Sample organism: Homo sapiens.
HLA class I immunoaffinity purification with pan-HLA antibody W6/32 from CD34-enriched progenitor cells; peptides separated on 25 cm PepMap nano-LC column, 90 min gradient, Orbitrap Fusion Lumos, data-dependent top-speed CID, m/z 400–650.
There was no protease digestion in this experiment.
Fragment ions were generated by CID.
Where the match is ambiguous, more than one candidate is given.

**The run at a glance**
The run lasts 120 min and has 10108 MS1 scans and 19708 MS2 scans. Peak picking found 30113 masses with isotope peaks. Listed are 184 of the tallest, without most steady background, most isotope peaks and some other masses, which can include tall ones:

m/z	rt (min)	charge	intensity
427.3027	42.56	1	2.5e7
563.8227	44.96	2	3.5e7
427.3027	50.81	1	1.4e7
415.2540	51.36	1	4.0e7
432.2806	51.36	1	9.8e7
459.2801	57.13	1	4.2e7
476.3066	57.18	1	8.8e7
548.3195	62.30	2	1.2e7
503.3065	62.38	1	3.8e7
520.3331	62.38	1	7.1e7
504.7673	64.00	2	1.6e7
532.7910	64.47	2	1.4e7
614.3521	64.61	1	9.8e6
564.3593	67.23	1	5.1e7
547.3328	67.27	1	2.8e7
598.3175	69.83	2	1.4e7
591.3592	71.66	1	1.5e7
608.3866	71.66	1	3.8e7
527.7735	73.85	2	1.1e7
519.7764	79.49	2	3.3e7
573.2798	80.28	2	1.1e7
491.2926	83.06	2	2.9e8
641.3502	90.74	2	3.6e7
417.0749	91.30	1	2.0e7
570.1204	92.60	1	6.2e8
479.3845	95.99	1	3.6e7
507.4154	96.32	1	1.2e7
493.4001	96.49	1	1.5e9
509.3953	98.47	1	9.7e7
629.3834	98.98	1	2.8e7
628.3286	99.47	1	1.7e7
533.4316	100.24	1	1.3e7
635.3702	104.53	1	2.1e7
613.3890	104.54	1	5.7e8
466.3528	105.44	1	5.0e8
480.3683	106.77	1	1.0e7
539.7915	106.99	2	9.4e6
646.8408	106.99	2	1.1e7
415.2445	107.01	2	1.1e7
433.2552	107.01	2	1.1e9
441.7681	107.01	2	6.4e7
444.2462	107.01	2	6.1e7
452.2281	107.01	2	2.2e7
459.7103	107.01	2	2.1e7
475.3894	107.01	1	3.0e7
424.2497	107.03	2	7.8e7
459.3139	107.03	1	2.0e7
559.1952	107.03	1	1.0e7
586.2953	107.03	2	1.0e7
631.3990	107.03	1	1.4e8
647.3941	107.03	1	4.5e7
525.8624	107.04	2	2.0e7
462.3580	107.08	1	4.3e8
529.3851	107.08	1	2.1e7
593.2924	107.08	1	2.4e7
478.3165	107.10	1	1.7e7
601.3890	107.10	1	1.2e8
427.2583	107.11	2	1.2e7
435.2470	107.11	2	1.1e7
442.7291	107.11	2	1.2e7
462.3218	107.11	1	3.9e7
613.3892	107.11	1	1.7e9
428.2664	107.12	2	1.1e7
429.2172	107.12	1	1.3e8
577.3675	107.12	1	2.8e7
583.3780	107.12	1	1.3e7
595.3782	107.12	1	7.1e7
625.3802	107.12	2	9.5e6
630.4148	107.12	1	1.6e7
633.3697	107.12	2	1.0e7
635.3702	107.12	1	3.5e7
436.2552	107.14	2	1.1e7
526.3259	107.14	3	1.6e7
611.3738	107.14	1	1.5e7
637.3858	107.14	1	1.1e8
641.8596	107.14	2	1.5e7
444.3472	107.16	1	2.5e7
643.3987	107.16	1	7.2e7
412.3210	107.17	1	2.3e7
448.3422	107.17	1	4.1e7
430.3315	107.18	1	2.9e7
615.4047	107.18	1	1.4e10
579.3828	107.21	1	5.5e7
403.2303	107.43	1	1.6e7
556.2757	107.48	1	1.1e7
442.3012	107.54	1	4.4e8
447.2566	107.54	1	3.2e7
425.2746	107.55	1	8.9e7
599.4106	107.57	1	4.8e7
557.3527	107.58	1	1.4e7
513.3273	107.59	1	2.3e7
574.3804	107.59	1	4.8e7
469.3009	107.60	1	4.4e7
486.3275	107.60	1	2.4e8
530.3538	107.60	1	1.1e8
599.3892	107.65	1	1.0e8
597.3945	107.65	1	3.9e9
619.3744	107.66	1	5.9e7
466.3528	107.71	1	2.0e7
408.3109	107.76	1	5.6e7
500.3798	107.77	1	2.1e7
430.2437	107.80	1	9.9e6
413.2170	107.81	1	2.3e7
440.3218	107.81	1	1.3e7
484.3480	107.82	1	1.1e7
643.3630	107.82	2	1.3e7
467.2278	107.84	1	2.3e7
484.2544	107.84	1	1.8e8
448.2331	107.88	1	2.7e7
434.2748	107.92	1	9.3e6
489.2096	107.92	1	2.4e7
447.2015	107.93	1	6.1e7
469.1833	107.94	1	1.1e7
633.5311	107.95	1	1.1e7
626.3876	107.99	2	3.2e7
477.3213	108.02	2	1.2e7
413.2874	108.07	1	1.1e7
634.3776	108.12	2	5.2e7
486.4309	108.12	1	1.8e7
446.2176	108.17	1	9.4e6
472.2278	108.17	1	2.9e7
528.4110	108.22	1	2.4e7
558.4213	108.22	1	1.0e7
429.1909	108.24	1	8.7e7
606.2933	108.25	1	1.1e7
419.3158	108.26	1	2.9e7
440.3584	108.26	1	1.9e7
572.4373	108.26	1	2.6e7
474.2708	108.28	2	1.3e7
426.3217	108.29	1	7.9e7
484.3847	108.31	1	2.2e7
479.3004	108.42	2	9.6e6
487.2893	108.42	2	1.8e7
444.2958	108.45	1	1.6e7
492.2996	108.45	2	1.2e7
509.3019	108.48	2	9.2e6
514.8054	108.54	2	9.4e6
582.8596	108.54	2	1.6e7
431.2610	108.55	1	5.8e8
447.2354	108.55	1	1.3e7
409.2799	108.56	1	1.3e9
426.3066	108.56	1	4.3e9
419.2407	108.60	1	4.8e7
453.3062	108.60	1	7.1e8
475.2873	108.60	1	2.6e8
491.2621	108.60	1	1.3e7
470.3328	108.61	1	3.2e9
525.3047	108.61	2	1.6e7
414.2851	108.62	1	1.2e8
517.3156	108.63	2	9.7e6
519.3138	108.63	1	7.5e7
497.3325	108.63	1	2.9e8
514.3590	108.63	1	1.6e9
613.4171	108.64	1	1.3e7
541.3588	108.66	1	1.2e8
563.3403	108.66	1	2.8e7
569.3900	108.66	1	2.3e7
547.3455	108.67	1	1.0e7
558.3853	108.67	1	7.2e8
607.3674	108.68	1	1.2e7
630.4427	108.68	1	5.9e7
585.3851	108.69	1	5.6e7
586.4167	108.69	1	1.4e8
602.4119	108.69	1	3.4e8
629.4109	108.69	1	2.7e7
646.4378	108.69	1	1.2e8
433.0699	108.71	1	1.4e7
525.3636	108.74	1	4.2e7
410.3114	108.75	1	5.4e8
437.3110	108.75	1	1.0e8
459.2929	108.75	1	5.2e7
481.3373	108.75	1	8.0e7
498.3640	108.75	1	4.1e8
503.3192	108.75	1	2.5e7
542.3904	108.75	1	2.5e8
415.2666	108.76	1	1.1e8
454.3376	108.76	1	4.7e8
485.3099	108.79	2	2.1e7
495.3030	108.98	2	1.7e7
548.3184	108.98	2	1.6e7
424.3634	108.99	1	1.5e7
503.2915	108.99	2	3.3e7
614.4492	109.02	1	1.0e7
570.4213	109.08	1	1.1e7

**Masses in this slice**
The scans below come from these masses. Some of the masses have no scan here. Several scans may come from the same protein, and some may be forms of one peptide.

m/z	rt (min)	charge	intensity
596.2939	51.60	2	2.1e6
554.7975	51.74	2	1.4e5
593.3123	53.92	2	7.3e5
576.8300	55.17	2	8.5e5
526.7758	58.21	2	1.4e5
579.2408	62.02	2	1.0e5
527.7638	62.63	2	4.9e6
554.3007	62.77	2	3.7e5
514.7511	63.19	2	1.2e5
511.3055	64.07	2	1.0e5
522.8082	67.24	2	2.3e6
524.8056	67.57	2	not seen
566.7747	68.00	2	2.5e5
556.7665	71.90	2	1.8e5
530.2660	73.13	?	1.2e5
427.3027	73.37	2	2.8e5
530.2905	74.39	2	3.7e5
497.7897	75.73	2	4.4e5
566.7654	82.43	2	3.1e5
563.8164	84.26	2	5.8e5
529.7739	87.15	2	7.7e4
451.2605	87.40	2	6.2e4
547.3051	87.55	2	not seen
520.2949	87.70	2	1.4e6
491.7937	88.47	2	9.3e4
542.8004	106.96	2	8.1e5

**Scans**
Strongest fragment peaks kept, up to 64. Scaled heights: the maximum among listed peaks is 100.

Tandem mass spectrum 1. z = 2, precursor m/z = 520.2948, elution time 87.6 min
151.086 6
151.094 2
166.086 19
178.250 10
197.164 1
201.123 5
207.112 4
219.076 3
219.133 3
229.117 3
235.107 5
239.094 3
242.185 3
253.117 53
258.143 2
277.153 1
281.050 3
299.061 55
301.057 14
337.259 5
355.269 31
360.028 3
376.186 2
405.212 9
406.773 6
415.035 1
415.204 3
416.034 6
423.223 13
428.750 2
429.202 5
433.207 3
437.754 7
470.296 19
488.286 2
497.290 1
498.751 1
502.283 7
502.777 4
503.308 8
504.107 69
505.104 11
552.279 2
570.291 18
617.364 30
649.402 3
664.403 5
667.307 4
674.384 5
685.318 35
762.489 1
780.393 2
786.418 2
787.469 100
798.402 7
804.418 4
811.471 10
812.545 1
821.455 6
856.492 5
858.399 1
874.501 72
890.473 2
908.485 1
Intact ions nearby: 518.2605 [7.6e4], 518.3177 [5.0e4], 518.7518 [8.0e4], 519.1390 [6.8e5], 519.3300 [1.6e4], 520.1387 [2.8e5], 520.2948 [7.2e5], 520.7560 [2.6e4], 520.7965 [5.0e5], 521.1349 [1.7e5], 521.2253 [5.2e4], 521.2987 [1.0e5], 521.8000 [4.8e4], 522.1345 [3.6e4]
Peak assignments: 166.086 (y1+); 253.117 (y2+); 423.223 (y4+); 570.291 (y5+); 685.318 (y6+); 798.402 (y7+); 242.185 (b2+); 355.269 (b3+); 470.296 (b4+); 617.364 (b5+); 674.384 (b6+); 787.469 (b7+); 874.501 (b8+); 437.754 (b8++); 235.107 (y2-H2O+); 405.212 (y4-H2O+); 552.279 (y5-H2O+); 667.307 (y6-H2O+); 780.393 (y7-H2O+); 337.259 (b3-H2O+); 856.492 (b8-H2O+); 428.750 (b8-H2O++); 201.123 (int. LS); 229.117 (int. ID); 258.143 (int. GLS); 376.186 (int. IDF); 433.207 (int. IDFG)
Top hit: KLIDFGLSF (prob. 0.99)

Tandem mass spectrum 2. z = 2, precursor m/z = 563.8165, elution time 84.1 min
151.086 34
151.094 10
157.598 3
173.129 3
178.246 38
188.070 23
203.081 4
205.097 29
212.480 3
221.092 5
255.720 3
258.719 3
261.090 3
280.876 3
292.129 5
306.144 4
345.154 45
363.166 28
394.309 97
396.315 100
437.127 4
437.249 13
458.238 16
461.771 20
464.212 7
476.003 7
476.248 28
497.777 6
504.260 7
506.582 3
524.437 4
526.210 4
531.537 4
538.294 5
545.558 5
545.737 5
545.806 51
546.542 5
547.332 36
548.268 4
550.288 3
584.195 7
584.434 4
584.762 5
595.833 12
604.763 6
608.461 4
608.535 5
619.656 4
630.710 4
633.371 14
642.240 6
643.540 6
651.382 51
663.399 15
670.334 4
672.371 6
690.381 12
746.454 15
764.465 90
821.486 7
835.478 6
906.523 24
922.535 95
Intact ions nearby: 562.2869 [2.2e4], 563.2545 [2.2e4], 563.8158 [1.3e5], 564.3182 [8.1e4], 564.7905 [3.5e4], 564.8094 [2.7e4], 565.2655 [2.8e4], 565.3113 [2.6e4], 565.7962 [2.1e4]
Peak assignments: 205.097 (y1+); 306.144 (y2+); 363.166 (y3+); 476.248 (y4+); 690.381 (y6+); 437.249 (b4+); 538.294 (b5+); 651.382 (b6+); 764.465 (b7+); 821.486 (b8+); 922.535 (b9+); 461.771 (b9++); 345.154 (y3-H2O+); 458.238 (y4-H2O+); 672.371 (y6-H2O+); 633.371 (b6-H2O+); 746.454 (b7-H2O+)
Top hit: HSLVTILGTW (prob. 0.99)

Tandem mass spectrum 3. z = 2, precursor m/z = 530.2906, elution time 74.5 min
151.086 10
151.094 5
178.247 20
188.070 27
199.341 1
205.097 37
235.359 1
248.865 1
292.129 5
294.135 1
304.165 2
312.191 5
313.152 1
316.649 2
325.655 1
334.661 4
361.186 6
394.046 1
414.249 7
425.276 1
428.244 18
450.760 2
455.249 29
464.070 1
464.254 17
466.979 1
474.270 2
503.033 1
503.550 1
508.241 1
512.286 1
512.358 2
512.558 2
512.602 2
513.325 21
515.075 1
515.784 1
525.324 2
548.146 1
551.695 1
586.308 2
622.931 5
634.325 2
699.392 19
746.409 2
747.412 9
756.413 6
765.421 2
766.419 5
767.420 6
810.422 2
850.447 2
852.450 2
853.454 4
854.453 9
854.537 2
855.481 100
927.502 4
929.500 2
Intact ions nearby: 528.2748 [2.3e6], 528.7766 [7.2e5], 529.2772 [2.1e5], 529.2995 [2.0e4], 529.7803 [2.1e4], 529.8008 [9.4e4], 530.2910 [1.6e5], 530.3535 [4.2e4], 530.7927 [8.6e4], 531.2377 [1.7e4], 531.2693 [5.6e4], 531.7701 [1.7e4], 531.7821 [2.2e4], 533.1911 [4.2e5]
Peak assignments: 205.097 (y1+); 304.165 (y2+); 361.186 (y3+); 474.270 (y4+); 586.308 (b5+); 699.392 (b6+); 756.413 (b7+); 855.481 (b8+); 428.244 (b8++)
Top hit: AARTWLGVW (prob. 0.99)

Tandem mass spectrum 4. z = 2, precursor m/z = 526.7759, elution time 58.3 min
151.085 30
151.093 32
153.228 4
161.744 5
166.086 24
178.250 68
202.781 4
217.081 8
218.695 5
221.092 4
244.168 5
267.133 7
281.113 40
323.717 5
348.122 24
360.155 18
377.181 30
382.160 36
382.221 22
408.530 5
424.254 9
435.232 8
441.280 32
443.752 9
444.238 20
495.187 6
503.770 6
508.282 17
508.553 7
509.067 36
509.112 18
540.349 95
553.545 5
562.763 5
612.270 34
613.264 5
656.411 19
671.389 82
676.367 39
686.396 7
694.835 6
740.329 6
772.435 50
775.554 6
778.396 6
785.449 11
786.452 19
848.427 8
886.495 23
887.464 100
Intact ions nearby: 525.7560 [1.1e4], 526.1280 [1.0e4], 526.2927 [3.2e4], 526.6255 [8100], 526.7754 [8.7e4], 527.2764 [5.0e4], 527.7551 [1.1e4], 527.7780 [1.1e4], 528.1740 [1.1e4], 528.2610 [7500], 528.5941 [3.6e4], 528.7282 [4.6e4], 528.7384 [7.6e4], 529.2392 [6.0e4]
Peak assignments: 166.086 (y1+); 281.113 (y2+); 382.160 (y3+); 612.270 (y5+); 740.329 (y6+); 441.280 (b4+); 540.349 (b5+); 671.389 (b6+); 772.435 (b7+); 887.464 (b8+); 444.238 (b8++); 495.187 (y4-H2O+); 424.254 (b4-NH3+); 435.232 (b8-H2O++); 217.081 (int. TD); 348.122 (int. MTD)
Top hit: KALQVMTDF (prob. 0.99)

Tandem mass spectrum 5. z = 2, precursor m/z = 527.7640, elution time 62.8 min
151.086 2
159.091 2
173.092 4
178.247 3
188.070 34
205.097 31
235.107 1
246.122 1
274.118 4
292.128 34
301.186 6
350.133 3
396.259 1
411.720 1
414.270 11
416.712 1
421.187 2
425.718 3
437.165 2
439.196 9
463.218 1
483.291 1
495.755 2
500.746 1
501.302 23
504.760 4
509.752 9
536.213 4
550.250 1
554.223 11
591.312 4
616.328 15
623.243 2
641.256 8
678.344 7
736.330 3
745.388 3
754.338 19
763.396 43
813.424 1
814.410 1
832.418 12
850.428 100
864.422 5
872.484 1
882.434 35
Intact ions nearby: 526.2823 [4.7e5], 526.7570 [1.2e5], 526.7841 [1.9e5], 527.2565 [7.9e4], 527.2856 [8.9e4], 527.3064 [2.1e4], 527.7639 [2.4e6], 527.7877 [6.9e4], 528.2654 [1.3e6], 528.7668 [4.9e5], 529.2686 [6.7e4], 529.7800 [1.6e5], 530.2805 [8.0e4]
Peak assignments: 205.097 (y1+); 292.128 (y2+); 439.196 (y3+); 554.223 (y4+); 641.256 (y5+); 754.338 (y6+); 882.434 (y7+); 173.092 (b2+); 301.186 (b3+); 414.270 (b4+); 501.302 (b5+); 616.328 (b6+); 763.396 (b7+); 850.428 (b8+); 425.718 (b8++); 274.118 (y2-H2O+); 421.187 (y3-H2O+); 536.213 (y4-H2O+); 623.243 (y5-H2O+); 736.330 (y6-H2O+); 864.422 (y7-H2O+); 396.259 (b4-H2O+); 483.291 (b5-H2O+); 745.388 (b7-H2O+); 832.418 (b8-H2O+); 416.712 (b8-H2O++); 235.107 (int. FS); 350.133 (int. SDF); 437.165 (int. SDFS); 463.218 (int. ISDF); 159.091 (Imm-W)
Top hit: TAKISDFSW (prob. 0.99)

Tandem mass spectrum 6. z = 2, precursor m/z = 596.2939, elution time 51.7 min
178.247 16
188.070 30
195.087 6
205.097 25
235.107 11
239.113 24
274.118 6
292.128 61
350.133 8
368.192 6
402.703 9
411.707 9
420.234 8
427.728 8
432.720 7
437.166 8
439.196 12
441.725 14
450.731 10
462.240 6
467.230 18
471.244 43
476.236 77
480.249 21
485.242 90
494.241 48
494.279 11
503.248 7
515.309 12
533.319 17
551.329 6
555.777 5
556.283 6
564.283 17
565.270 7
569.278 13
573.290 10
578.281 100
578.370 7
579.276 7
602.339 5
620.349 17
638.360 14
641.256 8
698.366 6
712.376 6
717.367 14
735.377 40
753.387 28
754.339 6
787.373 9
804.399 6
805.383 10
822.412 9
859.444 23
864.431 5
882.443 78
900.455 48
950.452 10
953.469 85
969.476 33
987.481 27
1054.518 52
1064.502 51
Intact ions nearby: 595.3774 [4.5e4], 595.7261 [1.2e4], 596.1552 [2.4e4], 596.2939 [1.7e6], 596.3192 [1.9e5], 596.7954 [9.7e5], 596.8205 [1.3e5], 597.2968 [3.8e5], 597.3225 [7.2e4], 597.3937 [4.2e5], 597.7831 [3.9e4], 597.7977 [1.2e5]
Relative to scan 5, the neutral mass is about 137.06 Da heavier. Shared peaks include scan 5's y1+, y2+, y3+, y5+ and y6+. Shifted by that mass: that scan's b4+ to 551.329 (b5+ here), b5+ to 638.360 (b6+ here), b6+ to 753.387 (b7+ here), b7+ to 900.455 (b8+ here), b8+ to 987.481 (b9+ here).
Peak assignments: 205.097 (y1+); 292.128 (y2+); 439.196 (y3+); 641.256 (y5+); 754.339 (y6+); 441.725 (y7++); 953.469 (y8+); 1054.518 (y9+); 239.113 (b2+); 551.329 (b5+); 638.360 (b6+); 753.387 (b7+); 900.455 (b8+); 450.731 (b8++); 987.481 (b9+); 274.118 (y2-H2O+); 864.431 (y7-H2O+); 420.234 (b4-H2O+); 533.319 (b5-H2O+); 620.349 (b6-H2O+); 735.377 (b7-H2O+); 368.192 (b7-H2O++); 969.476 (b9-H2O+); 485.242 (b9-H2O++); 235.107 (int. FS); 350.133 (int. SDF); 437.166 (int. SDFS)
Top hit: HTAKISDFSW (prob. 0.99)

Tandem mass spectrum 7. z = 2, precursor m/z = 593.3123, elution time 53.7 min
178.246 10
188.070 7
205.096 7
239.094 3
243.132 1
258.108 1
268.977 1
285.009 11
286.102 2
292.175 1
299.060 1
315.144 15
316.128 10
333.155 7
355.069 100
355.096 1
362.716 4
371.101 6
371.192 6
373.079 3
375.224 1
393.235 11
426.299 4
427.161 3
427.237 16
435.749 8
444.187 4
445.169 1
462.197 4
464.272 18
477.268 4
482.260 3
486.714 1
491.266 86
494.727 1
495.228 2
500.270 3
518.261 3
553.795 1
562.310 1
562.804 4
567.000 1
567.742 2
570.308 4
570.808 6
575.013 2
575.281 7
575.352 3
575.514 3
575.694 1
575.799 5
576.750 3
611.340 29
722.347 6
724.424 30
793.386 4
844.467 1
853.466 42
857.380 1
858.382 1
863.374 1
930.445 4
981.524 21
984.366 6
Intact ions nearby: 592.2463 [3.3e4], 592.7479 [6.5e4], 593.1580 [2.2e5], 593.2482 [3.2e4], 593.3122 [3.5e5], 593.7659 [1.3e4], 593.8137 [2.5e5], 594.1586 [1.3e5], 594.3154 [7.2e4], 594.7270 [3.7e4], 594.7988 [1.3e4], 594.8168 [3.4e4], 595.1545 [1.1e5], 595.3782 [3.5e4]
Peak assignments: 205.096 (y1+); 333.155 (y2+); 462.197 (y3+); 575.281 (y4+); 722.347 (y5+); 793.386 (y6+); 930.445 (y7+); 393.235 (b3+); 464.272 (b4+); 611.340 (b5+); 724.424 (b6+); 362.716 (b6++); 853.466 (b7+); 427.237 (b7++); 981.524 (b8+); 491.266 (b8++); 315.144 (y2-H2O+); 316.128 (y2-NH3+); 444.187 (y3-H2O+); 445.169 (y3-NH3+); 375.224 (b3-H2O+); 482.260 (b8-H2O++); 243.132 (int. LE); 258.108 (int. EQ); 371.192 (int. LEQ); 518.261 (int. FLEQ)
Top hit: RVHAFLEQW (prob. 0.99)

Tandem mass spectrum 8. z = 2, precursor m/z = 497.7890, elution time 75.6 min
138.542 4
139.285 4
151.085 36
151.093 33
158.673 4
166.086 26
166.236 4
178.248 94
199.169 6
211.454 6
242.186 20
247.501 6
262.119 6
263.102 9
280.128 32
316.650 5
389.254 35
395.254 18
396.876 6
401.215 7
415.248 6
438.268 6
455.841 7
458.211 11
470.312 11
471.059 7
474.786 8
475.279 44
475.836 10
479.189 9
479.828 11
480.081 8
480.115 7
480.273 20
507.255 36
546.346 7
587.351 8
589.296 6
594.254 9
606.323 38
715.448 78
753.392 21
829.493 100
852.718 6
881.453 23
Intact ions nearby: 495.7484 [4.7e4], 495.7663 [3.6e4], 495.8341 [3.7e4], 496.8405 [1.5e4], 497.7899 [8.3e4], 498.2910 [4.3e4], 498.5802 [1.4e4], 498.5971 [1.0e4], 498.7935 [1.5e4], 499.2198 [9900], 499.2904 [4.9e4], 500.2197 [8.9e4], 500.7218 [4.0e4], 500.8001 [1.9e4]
Peak assignments: 166.086 (y1+); 280.128 (y2+); 507.255 (y5+); 606.323 (y6+); 753.392 (y7+); 242.186 (b2+); 389.254 (b3+); 715.448 (b7+); 829.493 (b8+); 415.248 (b8++); 262.119 (y2-H2O+); 263.102 (y2-NH3+); 589.296 (y6-NH3+); 470.312 (b4-H2O+)
Top hit: KLFVGGLNF (prob. 0.99)

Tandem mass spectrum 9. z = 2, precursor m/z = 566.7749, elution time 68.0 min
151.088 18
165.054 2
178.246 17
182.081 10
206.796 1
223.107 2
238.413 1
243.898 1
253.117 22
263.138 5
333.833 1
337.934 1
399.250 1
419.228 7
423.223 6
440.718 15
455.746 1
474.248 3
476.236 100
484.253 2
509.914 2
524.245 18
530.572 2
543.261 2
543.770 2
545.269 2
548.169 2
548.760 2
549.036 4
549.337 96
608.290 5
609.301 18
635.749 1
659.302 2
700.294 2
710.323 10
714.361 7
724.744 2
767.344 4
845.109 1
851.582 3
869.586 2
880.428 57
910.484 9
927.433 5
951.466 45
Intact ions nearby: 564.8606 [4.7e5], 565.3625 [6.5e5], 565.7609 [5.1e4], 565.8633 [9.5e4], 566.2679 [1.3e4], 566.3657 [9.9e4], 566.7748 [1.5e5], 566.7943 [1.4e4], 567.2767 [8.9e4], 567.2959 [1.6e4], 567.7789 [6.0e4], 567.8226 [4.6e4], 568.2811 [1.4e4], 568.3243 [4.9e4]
Peak assignments: 182.081 (y1+); 253.117 (y2+); 423.223 (y4+); 609.301 (y5+); 524.245 (b5+); 710.323 (b6+); 767.344 (b7+); 880.428 (b8+); 440.718 (b8++); 951.466 (b9+); 476.236 (b9++)
Top hit: HTDAVWGLAY (prob. 0.99)

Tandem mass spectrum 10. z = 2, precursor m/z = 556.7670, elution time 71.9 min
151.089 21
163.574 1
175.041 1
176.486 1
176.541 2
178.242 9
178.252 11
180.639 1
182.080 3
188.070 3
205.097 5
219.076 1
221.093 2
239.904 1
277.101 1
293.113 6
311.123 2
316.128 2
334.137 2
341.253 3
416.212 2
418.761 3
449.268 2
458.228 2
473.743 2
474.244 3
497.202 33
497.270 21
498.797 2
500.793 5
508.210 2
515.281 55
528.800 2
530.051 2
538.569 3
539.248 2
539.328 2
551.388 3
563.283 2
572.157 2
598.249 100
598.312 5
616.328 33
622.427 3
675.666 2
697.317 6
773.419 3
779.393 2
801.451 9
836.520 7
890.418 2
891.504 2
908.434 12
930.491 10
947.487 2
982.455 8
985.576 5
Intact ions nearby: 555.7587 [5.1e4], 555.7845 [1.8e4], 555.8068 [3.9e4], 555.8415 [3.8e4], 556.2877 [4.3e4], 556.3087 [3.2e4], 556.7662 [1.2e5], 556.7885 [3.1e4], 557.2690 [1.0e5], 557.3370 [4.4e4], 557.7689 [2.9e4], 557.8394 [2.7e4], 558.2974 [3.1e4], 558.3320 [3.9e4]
Peak assignments: 205.097 (y1+); 334.137 (y2+); 497.202 (y3+); 598.249 (y4+); 697.317 (y5+); 416.212 (b4+); 515.281 (b5+); 616.328 (b6+); 779.393 (b7+); 908.434 (b8+); 316.128 (y2-H2O+); 497.270 (b5-H2O+); 598.312 (b6-H2O+); 890.418 (b8-H2O+); 293.113 (int. YE)
Top hit: SINTVTYEW (prob. 0.99)

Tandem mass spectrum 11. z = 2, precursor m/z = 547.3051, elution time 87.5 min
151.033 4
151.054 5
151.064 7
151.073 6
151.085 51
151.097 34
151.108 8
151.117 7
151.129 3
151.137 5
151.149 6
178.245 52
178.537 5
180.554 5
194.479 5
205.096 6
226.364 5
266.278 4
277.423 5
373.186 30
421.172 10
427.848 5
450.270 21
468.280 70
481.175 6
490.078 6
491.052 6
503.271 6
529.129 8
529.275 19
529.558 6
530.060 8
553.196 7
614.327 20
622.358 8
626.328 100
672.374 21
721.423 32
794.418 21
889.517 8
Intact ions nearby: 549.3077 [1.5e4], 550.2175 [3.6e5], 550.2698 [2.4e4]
Peak assignments: 205.096 (y1+); 373.186 (y3+); 529.275 (y5+); 626.328 (y6+); 794.418 (y8+); 468.280 (b5+); 622.358 (b7+); 721.423 (b8+); 889.517 (b10+); 450.270 (b5-H2O+)
Top hit: VSLPAPGVPAW (prob. 0.99)

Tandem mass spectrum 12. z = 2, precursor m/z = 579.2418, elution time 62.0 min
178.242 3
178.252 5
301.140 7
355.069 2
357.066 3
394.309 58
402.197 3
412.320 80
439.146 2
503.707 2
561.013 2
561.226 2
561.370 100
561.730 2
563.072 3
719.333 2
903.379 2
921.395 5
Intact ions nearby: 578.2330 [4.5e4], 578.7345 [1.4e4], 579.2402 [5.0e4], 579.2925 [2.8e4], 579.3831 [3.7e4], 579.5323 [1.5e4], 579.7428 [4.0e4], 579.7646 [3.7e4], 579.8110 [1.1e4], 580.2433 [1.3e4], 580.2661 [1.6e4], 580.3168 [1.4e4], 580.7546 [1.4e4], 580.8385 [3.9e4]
Peak assignments: no ion series assigned
Top hit: no confident match

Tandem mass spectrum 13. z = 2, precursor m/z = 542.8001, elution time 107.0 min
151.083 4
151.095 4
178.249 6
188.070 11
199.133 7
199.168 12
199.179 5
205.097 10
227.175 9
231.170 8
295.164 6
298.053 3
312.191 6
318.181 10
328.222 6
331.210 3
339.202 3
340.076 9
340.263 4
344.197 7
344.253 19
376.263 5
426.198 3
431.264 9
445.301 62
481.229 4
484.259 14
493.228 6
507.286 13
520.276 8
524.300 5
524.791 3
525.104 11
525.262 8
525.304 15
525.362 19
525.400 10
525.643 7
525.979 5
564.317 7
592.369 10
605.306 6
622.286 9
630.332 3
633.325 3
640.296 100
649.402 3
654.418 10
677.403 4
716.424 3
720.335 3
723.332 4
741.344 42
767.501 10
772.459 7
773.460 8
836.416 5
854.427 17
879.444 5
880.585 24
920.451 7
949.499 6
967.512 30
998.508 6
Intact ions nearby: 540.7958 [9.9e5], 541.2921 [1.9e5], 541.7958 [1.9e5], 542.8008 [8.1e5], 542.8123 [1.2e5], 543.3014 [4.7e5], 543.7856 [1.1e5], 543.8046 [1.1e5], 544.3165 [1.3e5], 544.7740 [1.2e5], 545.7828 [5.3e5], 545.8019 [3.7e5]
Peak assignments: 231.170 (y2+); 344.253 (y3+); 445.301 (y4+); 592.369 (y5+); 493.228 (b4+); 640.296 (b5+); 741.344 (b6+); 854.427 (b7+); 967.512 (b8+); 622.286 (b5-H2O+); 723.332 (b6-H2O+); 836.416 (b7-H2O+); 949.499 (b8-H2O+); 199.179 (int. LL-CO); 227.175 (int. LL); 328.222 (int. TLL)
Top hit: YSELFTLLV (prob. 0.99)

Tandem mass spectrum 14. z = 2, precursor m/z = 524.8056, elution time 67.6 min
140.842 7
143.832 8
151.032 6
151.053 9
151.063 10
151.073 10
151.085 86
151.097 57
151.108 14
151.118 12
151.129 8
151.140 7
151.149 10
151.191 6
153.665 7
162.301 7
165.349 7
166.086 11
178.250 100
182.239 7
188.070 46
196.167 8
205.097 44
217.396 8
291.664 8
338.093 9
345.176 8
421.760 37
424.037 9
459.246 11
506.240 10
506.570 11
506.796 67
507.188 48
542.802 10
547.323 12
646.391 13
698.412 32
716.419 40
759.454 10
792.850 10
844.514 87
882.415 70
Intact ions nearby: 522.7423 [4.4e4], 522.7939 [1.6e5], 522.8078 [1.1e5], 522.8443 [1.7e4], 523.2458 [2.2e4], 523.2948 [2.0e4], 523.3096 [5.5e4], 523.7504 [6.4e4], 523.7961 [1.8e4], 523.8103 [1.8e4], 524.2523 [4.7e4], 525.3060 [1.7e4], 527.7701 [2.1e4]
Peak assignments: 205.097 (y1+); 547.323 (y4+); 646.391 (y5+); 716.419 (b7+); 844.514 (b8+); 421.760 (y7-H2O++); 698.412 (b7-H2O+)
Top hit: TSTIVTLKW (prob. 0.99)

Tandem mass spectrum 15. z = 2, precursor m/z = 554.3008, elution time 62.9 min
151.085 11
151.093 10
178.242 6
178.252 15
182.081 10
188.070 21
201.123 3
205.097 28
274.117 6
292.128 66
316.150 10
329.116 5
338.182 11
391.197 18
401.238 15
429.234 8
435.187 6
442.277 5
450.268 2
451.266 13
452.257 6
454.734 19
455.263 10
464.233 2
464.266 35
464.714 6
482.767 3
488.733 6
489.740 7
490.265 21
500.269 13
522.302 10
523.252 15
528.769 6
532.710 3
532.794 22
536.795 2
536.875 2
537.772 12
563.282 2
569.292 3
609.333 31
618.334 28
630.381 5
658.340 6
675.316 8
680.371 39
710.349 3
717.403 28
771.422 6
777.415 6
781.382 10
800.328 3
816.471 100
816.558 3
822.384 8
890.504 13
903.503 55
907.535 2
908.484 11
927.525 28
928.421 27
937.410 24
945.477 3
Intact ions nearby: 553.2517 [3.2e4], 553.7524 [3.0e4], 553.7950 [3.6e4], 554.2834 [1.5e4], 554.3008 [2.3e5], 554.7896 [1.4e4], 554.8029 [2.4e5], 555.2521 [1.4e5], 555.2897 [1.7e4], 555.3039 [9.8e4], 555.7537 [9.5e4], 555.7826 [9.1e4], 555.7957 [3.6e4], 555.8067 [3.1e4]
Peak assignments: 205.097 (y1+); 292.128 (y2+); 391.197 (y3+); 490.265 (y4+); 710.349 (y6+); 618.334 (b5+); 717.403 (b6+); 816.471 (b7+); 903.503 (b8+); 452.257 (b8++); 274.117 (y2-H2O+)
Top hit: RIQGYVVSW (prob. 0.99)
Likely co-fragmented peptide: ATDFKFAM(+15.99)Y [z=2] - 182.081 (y1+); 329.116 (y2+); 435.187 (b4+); 563.282 (b5+); 675.316 (y5+); 781.382 (b7+); 822.384 (y6+); 928.421 (b8+); 937.410 (y7+)

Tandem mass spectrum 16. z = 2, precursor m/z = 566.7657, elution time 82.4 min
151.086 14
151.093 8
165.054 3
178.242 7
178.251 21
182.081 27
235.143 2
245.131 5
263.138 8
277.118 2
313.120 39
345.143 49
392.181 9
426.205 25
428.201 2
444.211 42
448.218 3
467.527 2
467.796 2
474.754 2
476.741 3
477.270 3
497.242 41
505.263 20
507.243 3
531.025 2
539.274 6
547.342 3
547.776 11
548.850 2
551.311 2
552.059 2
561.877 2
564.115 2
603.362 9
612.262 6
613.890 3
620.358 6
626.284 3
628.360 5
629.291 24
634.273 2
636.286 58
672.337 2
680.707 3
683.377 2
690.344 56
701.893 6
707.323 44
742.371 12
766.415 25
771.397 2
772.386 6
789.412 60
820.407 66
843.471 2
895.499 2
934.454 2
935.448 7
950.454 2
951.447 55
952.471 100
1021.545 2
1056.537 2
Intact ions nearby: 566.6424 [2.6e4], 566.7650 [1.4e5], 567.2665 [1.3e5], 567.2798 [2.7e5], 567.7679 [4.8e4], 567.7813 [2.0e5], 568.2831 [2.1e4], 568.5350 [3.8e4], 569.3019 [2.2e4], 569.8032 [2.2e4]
Peak assignments: 182.081 (y1+); 313.120 (y2+); 426.205 (y3+); 497.242 (y4+); 626.284 (y5+); 507.243 (b4+); 636.286 (b5+); 707.323 (b6+); 820.407 (b7+); 951.447 (b8+)
Top hit: YTELEAIMY (prob. 0.99)
Likely co-fragmented peptide: YLDIGQVYY [z=2] - 345.143 (y2+); 392.181 (b3+); 444.211 (y3+); 505.263 (b4+); 629.291 (y5+); 690.344 (b6+); 742.371 (y6+); 789.412 (b7+); 952.471 (b8+)

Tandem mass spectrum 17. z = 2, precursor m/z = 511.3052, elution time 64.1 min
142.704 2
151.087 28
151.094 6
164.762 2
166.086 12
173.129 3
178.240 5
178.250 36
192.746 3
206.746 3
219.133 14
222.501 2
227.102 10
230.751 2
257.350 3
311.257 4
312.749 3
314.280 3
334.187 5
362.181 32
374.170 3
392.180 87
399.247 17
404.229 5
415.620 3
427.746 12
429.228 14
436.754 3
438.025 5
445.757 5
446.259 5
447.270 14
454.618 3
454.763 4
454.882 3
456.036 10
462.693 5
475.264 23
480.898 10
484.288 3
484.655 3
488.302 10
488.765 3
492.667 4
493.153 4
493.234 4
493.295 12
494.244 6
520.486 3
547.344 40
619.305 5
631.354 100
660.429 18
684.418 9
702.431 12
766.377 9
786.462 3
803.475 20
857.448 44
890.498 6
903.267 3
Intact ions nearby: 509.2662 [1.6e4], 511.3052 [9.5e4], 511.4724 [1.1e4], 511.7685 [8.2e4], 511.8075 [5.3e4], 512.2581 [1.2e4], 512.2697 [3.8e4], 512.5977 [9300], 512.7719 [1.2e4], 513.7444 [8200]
Peak assignments: 219.133 (y2+); 547.344 (y5+); 660.429 (y6+); 399.247 (y7++); 362.181 (b3+); 475.264 (b4+); 702.431 (b6+); 803.475 (b7+); 445.757 (b8++); 447.270 (y8-NH3++); 684.418 (b6-H2O+); 436.754 (b8-H2O++); 334.187 (a3+); 446.259 (b8++ iso1)
Top hit: (-17.03)-QLHIKVTSL (prob. 0.99)
Likely co-fragmented peptide: KQFGGLPEF [z=2] - 166.086 (y1+); 392.180 (y3+); 404.229 (b3+); 619.305 (y6+); 631.354 (b6+); 766.377 (y7+); 857.448 (b8+)

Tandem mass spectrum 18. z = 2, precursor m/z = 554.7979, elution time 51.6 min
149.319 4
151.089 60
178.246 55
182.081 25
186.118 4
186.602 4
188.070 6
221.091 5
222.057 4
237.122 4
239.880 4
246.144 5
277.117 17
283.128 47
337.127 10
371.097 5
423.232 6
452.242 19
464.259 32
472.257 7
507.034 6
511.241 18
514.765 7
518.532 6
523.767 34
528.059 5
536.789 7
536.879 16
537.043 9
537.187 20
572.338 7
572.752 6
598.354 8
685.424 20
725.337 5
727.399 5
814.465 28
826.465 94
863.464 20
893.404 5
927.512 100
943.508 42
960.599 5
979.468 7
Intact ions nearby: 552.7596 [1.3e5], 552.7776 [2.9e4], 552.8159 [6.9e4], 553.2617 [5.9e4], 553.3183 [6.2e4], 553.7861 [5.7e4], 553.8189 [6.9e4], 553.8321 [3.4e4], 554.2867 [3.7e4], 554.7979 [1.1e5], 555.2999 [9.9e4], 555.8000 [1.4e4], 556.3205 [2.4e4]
Peak assignments: 182.081 (y1+); 283.128 (y2+); 511.241 (y4+); 725.337 (y6+); 598.354 (b6+); 727.399 (b7+); 826.465 (b8+); 927.512 (b9+); 464.259 (b9++)
Top hit: KALADVEVTY (prob. 0.99)

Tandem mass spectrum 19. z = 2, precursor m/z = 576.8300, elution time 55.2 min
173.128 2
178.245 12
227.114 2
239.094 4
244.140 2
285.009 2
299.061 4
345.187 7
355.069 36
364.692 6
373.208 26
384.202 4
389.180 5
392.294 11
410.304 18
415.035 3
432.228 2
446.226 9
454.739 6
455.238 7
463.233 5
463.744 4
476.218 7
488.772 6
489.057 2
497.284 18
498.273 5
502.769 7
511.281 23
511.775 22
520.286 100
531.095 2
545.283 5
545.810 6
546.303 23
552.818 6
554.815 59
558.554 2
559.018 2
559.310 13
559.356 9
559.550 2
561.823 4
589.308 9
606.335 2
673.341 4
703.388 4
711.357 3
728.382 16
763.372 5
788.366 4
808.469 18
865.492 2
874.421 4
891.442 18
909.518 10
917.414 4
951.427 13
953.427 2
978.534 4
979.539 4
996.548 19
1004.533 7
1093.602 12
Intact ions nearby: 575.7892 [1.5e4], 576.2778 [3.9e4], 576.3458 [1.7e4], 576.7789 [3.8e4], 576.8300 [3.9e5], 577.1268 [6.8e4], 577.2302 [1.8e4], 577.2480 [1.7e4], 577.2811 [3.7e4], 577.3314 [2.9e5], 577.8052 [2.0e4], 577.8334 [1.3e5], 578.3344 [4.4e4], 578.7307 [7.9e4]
Peak assignments: 808.469 (y6+); 909.518 (y7+); 996.548 (y8+); 244.140 (b2+); 345.187 (b3+); 589.308 (b5+); 373.208 (b6++); 454.739 (b7++); 511.281 (b8++); 978.534 (y8-H2O+); 227.114 (b2-NH3+); 728.382 (b6-NH3+); 364.692 (b6-NH3++); 891.442 (b7-NH3+); 446.226 (b7-NH3++); 1004.533 (b8-NH3+); 502.769 (b8-NH3++); 455.238 (b7++ iso1); 979.539 (y8-H2O+ iso1)
Top hit: RSTPFRYLL (prob. 0.99)

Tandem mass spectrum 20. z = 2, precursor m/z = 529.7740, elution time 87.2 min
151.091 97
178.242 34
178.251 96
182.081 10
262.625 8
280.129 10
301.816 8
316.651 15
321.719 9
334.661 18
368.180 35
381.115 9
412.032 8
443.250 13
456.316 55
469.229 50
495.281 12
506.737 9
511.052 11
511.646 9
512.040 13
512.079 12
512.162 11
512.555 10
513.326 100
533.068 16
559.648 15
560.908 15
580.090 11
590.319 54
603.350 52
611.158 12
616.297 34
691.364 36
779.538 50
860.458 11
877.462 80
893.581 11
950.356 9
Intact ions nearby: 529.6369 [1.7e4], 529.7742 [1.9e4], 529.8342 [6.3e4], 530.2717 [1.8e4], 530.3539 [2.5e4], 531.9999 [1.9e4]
Peak assignments: 182.081 (y1+); 368.180 (y3+); 469.229 (y4+); 616.297 (y5+); 443.250 (b4+); 590.319 (b5+); 691.364 (b6+); 877.462 (b8+)
Top hit: LTDIFTSVY (prob. 0.99)
Likely co-fragmented peptide: KTILPLINF [z=2] - 280.129 (y2+); 456.316 (b4+); 603.350 (y5+); 779.538 (b7+); 893.581 (b8+)

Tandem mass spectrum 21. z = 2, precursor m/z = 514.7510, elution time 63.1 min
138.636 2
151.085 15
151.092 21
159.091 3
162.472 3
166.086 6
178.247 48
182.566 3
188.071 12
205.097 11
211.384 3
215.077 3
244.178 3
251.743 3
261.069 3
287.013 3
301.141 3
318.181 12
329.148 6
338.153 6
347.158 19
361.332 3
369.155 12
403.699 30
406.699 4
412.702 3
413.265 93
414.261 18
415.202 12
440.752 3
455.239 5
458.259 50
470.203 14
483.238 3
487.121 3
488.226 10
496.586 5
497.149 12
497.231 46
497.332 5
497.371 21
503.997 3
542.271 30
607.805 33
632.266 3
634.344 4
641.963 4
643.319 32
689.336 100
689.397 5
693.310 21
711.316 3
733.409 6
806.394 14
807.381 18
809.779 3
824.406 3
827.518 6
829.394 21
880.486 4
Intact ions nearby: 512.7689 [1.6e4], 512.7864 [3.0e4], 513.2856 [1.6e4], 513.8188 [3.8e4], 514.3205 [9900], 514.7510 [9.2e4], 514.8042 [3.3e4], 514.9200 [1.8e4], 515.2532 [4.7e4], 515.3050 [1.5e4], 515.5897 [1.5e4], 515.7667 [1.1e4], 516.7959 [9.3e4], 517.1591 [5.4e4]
Peak assignments: 205.097 (y1+); 318.181 (y2+); 455.239 (y3+); 542.271 (y4+); 643.319 (y5+); 829.394 (y6+); 415.202 (y6++); 711.316 (b6+); 824.406 (b7+); 412.702 (b7++); 369.155 (b3-NH3+); 470.203 (b4-NH3+); 693.310 (b6-H2O+); 347.158 (b6-H2O++); 806.394 (b7-H2O+); 807.381 (b7-NH3+); 403.699 (b7-H2O++); 159.091 (Imm-W)
Top hit: QAWTSHLW (prob. 0.99)

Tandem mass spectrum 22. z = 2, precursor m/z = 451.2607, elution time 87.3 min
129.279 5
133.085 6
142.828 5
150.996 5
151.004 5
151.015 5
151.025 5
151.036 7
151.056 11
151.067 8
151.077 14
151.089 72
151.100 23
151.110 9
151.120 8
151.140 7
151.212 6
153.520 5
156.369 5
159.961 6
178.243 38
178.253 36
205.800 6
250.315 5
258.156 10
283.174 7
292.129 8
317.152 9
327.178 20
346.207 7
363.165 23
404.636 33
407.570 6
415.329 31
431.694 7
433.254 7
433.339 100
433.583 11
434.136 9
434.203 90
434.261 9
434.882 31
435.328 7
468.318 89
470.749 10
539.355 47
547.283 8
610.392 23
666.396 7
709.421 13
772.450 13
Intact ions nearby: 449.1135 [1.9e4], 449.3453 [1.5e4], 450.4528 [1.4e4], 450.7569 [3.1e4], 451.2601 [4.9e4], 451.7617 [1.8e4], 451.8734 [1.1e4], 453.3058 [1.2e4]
Peak assignments: 292.129 (y2+); 363.165 (y3+); 434.203 (y4+); 547.283 (y5+); 468.318 (b5+); 539.355 (b6+); 610.392 (b7+)
Top hit: AVLALAASW (prob. 0.98)

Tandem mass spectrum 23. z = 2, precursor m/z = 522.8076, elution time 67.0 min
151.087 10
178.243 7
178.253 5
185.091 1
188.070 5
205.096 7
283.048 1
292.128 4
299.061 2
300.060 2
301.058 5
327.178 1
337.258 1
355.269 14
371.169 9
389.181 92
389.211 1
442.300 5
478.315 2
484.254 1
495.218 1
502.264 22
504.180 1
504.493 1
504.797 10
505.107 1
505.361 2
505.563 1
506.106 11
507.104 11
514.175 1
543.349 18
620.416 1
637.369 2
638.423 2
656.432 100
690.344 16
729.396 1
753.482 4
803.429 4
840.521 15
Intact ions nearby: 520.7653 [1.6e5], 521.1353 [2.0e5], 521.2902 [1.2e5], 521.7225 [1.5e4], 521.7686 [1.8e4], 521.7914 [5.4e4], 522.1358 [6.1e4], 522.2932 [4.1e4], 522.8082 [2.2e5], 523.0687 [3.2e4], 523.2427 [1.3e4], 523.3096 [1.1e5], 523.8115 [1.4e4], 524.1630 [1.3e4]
Peak assignments: 205.096 (y1+); 292.128 (y2+); 389.181 (y3+); 502.264 (y4+); 690.344 (y6+); 803.429 (y7+); 355.269 (b3+); 442.300 (b4+); 543.349 (b5+); 656.432 (b6+); 753.482 (b7+); 840.521 (b8+); 371.169 (y3-H2O+); 484.254 (y4-H2O+); 337.258 (b3-H2O+); 638.423 (b6-H2O+); 185.091 (int. PS)
Top hit: KIISTLPSW (prob. 0.99)

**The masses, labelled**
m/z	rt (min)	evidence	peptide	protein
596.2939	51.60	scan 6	HTAKISDFSW	RBBP7 (or a close relative)
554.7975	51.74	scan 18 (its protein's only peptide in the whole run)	KALADVEVTY	THOP1 (rests on one peptide)
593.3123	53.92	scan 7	RVHAFLEQW	SMARCC1 (or a close relative)
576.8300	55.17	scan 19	RSTPFRYLL	PSMG2
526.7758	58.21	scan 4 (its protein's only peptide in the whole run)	KALQVMTDF	AP1B1 (rests on one peptide)
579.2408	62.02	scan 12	no label	-
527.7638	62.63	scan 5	TAKISDFSW	RBBP7 (or a close relative)
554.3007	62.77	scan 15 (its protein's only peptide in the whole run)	RIQGYVVSW	CSF3R (rests on one peptide)
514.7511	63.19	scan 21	QAWTSHLW	EMC1
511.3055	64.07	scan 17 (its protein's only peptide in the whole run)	(-17.03)-QLHIKVTSL	NUP98 (rests on one peptide)
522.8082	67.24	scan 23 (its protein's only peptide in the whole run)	KIISTLPSW	DAPK1 (rests on one peptide)
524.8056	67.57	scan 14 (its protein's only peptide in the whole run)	TSTIVTLKW	IFNAR2 (rests on one peptide)
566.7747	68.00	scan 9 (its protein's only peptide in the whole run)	HTDAVWGLAY	STRN3 (or a close relative) (rests on one peptide)
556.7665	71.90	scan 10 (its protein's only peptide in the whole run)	SINTVTYEW	TES (rests on one peptide)
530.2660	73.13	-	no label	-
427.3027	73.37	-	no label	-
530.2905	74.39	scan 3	AARTWLGVW	ATP5IF1
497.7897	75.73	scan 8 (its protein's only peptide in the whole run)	KLFVGGLNF	RBM3 (rests on one peptide)
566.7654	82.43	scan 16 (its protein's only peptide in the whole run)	YTELEAIMY	HSD17B4 (rests on one peptide)
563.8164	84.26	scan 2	HSLVTILGTW	MBOAT7
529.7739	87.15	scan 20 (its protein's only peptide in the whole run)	LTDIFTSVY	PRDM8 (rests on one peptide)
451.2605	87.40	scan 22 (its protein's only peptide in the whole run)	AVLALAASW	ACTR3 (or a close relative) (rests on one peptide)
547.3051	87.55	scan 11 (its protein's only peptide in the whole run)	VSLPAPGVPAW	MEA1 (rests on one peptide)
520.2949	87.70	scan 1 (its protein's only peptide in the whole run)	KLIDFGLSF	UHMK1 (rests on one peptide)
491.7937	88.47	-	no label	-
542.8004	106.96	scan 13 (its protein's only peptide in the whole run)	YSELFTLLV	MYO18A (rests on one peptide)

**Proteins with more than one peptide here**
- Scans 5 and 6: 2 peptides of Histone-binding protein RBBP7 (RBBP7, Q16576). These scans cover residues 372-381 of its 425 residues. Each could also come from a close relative.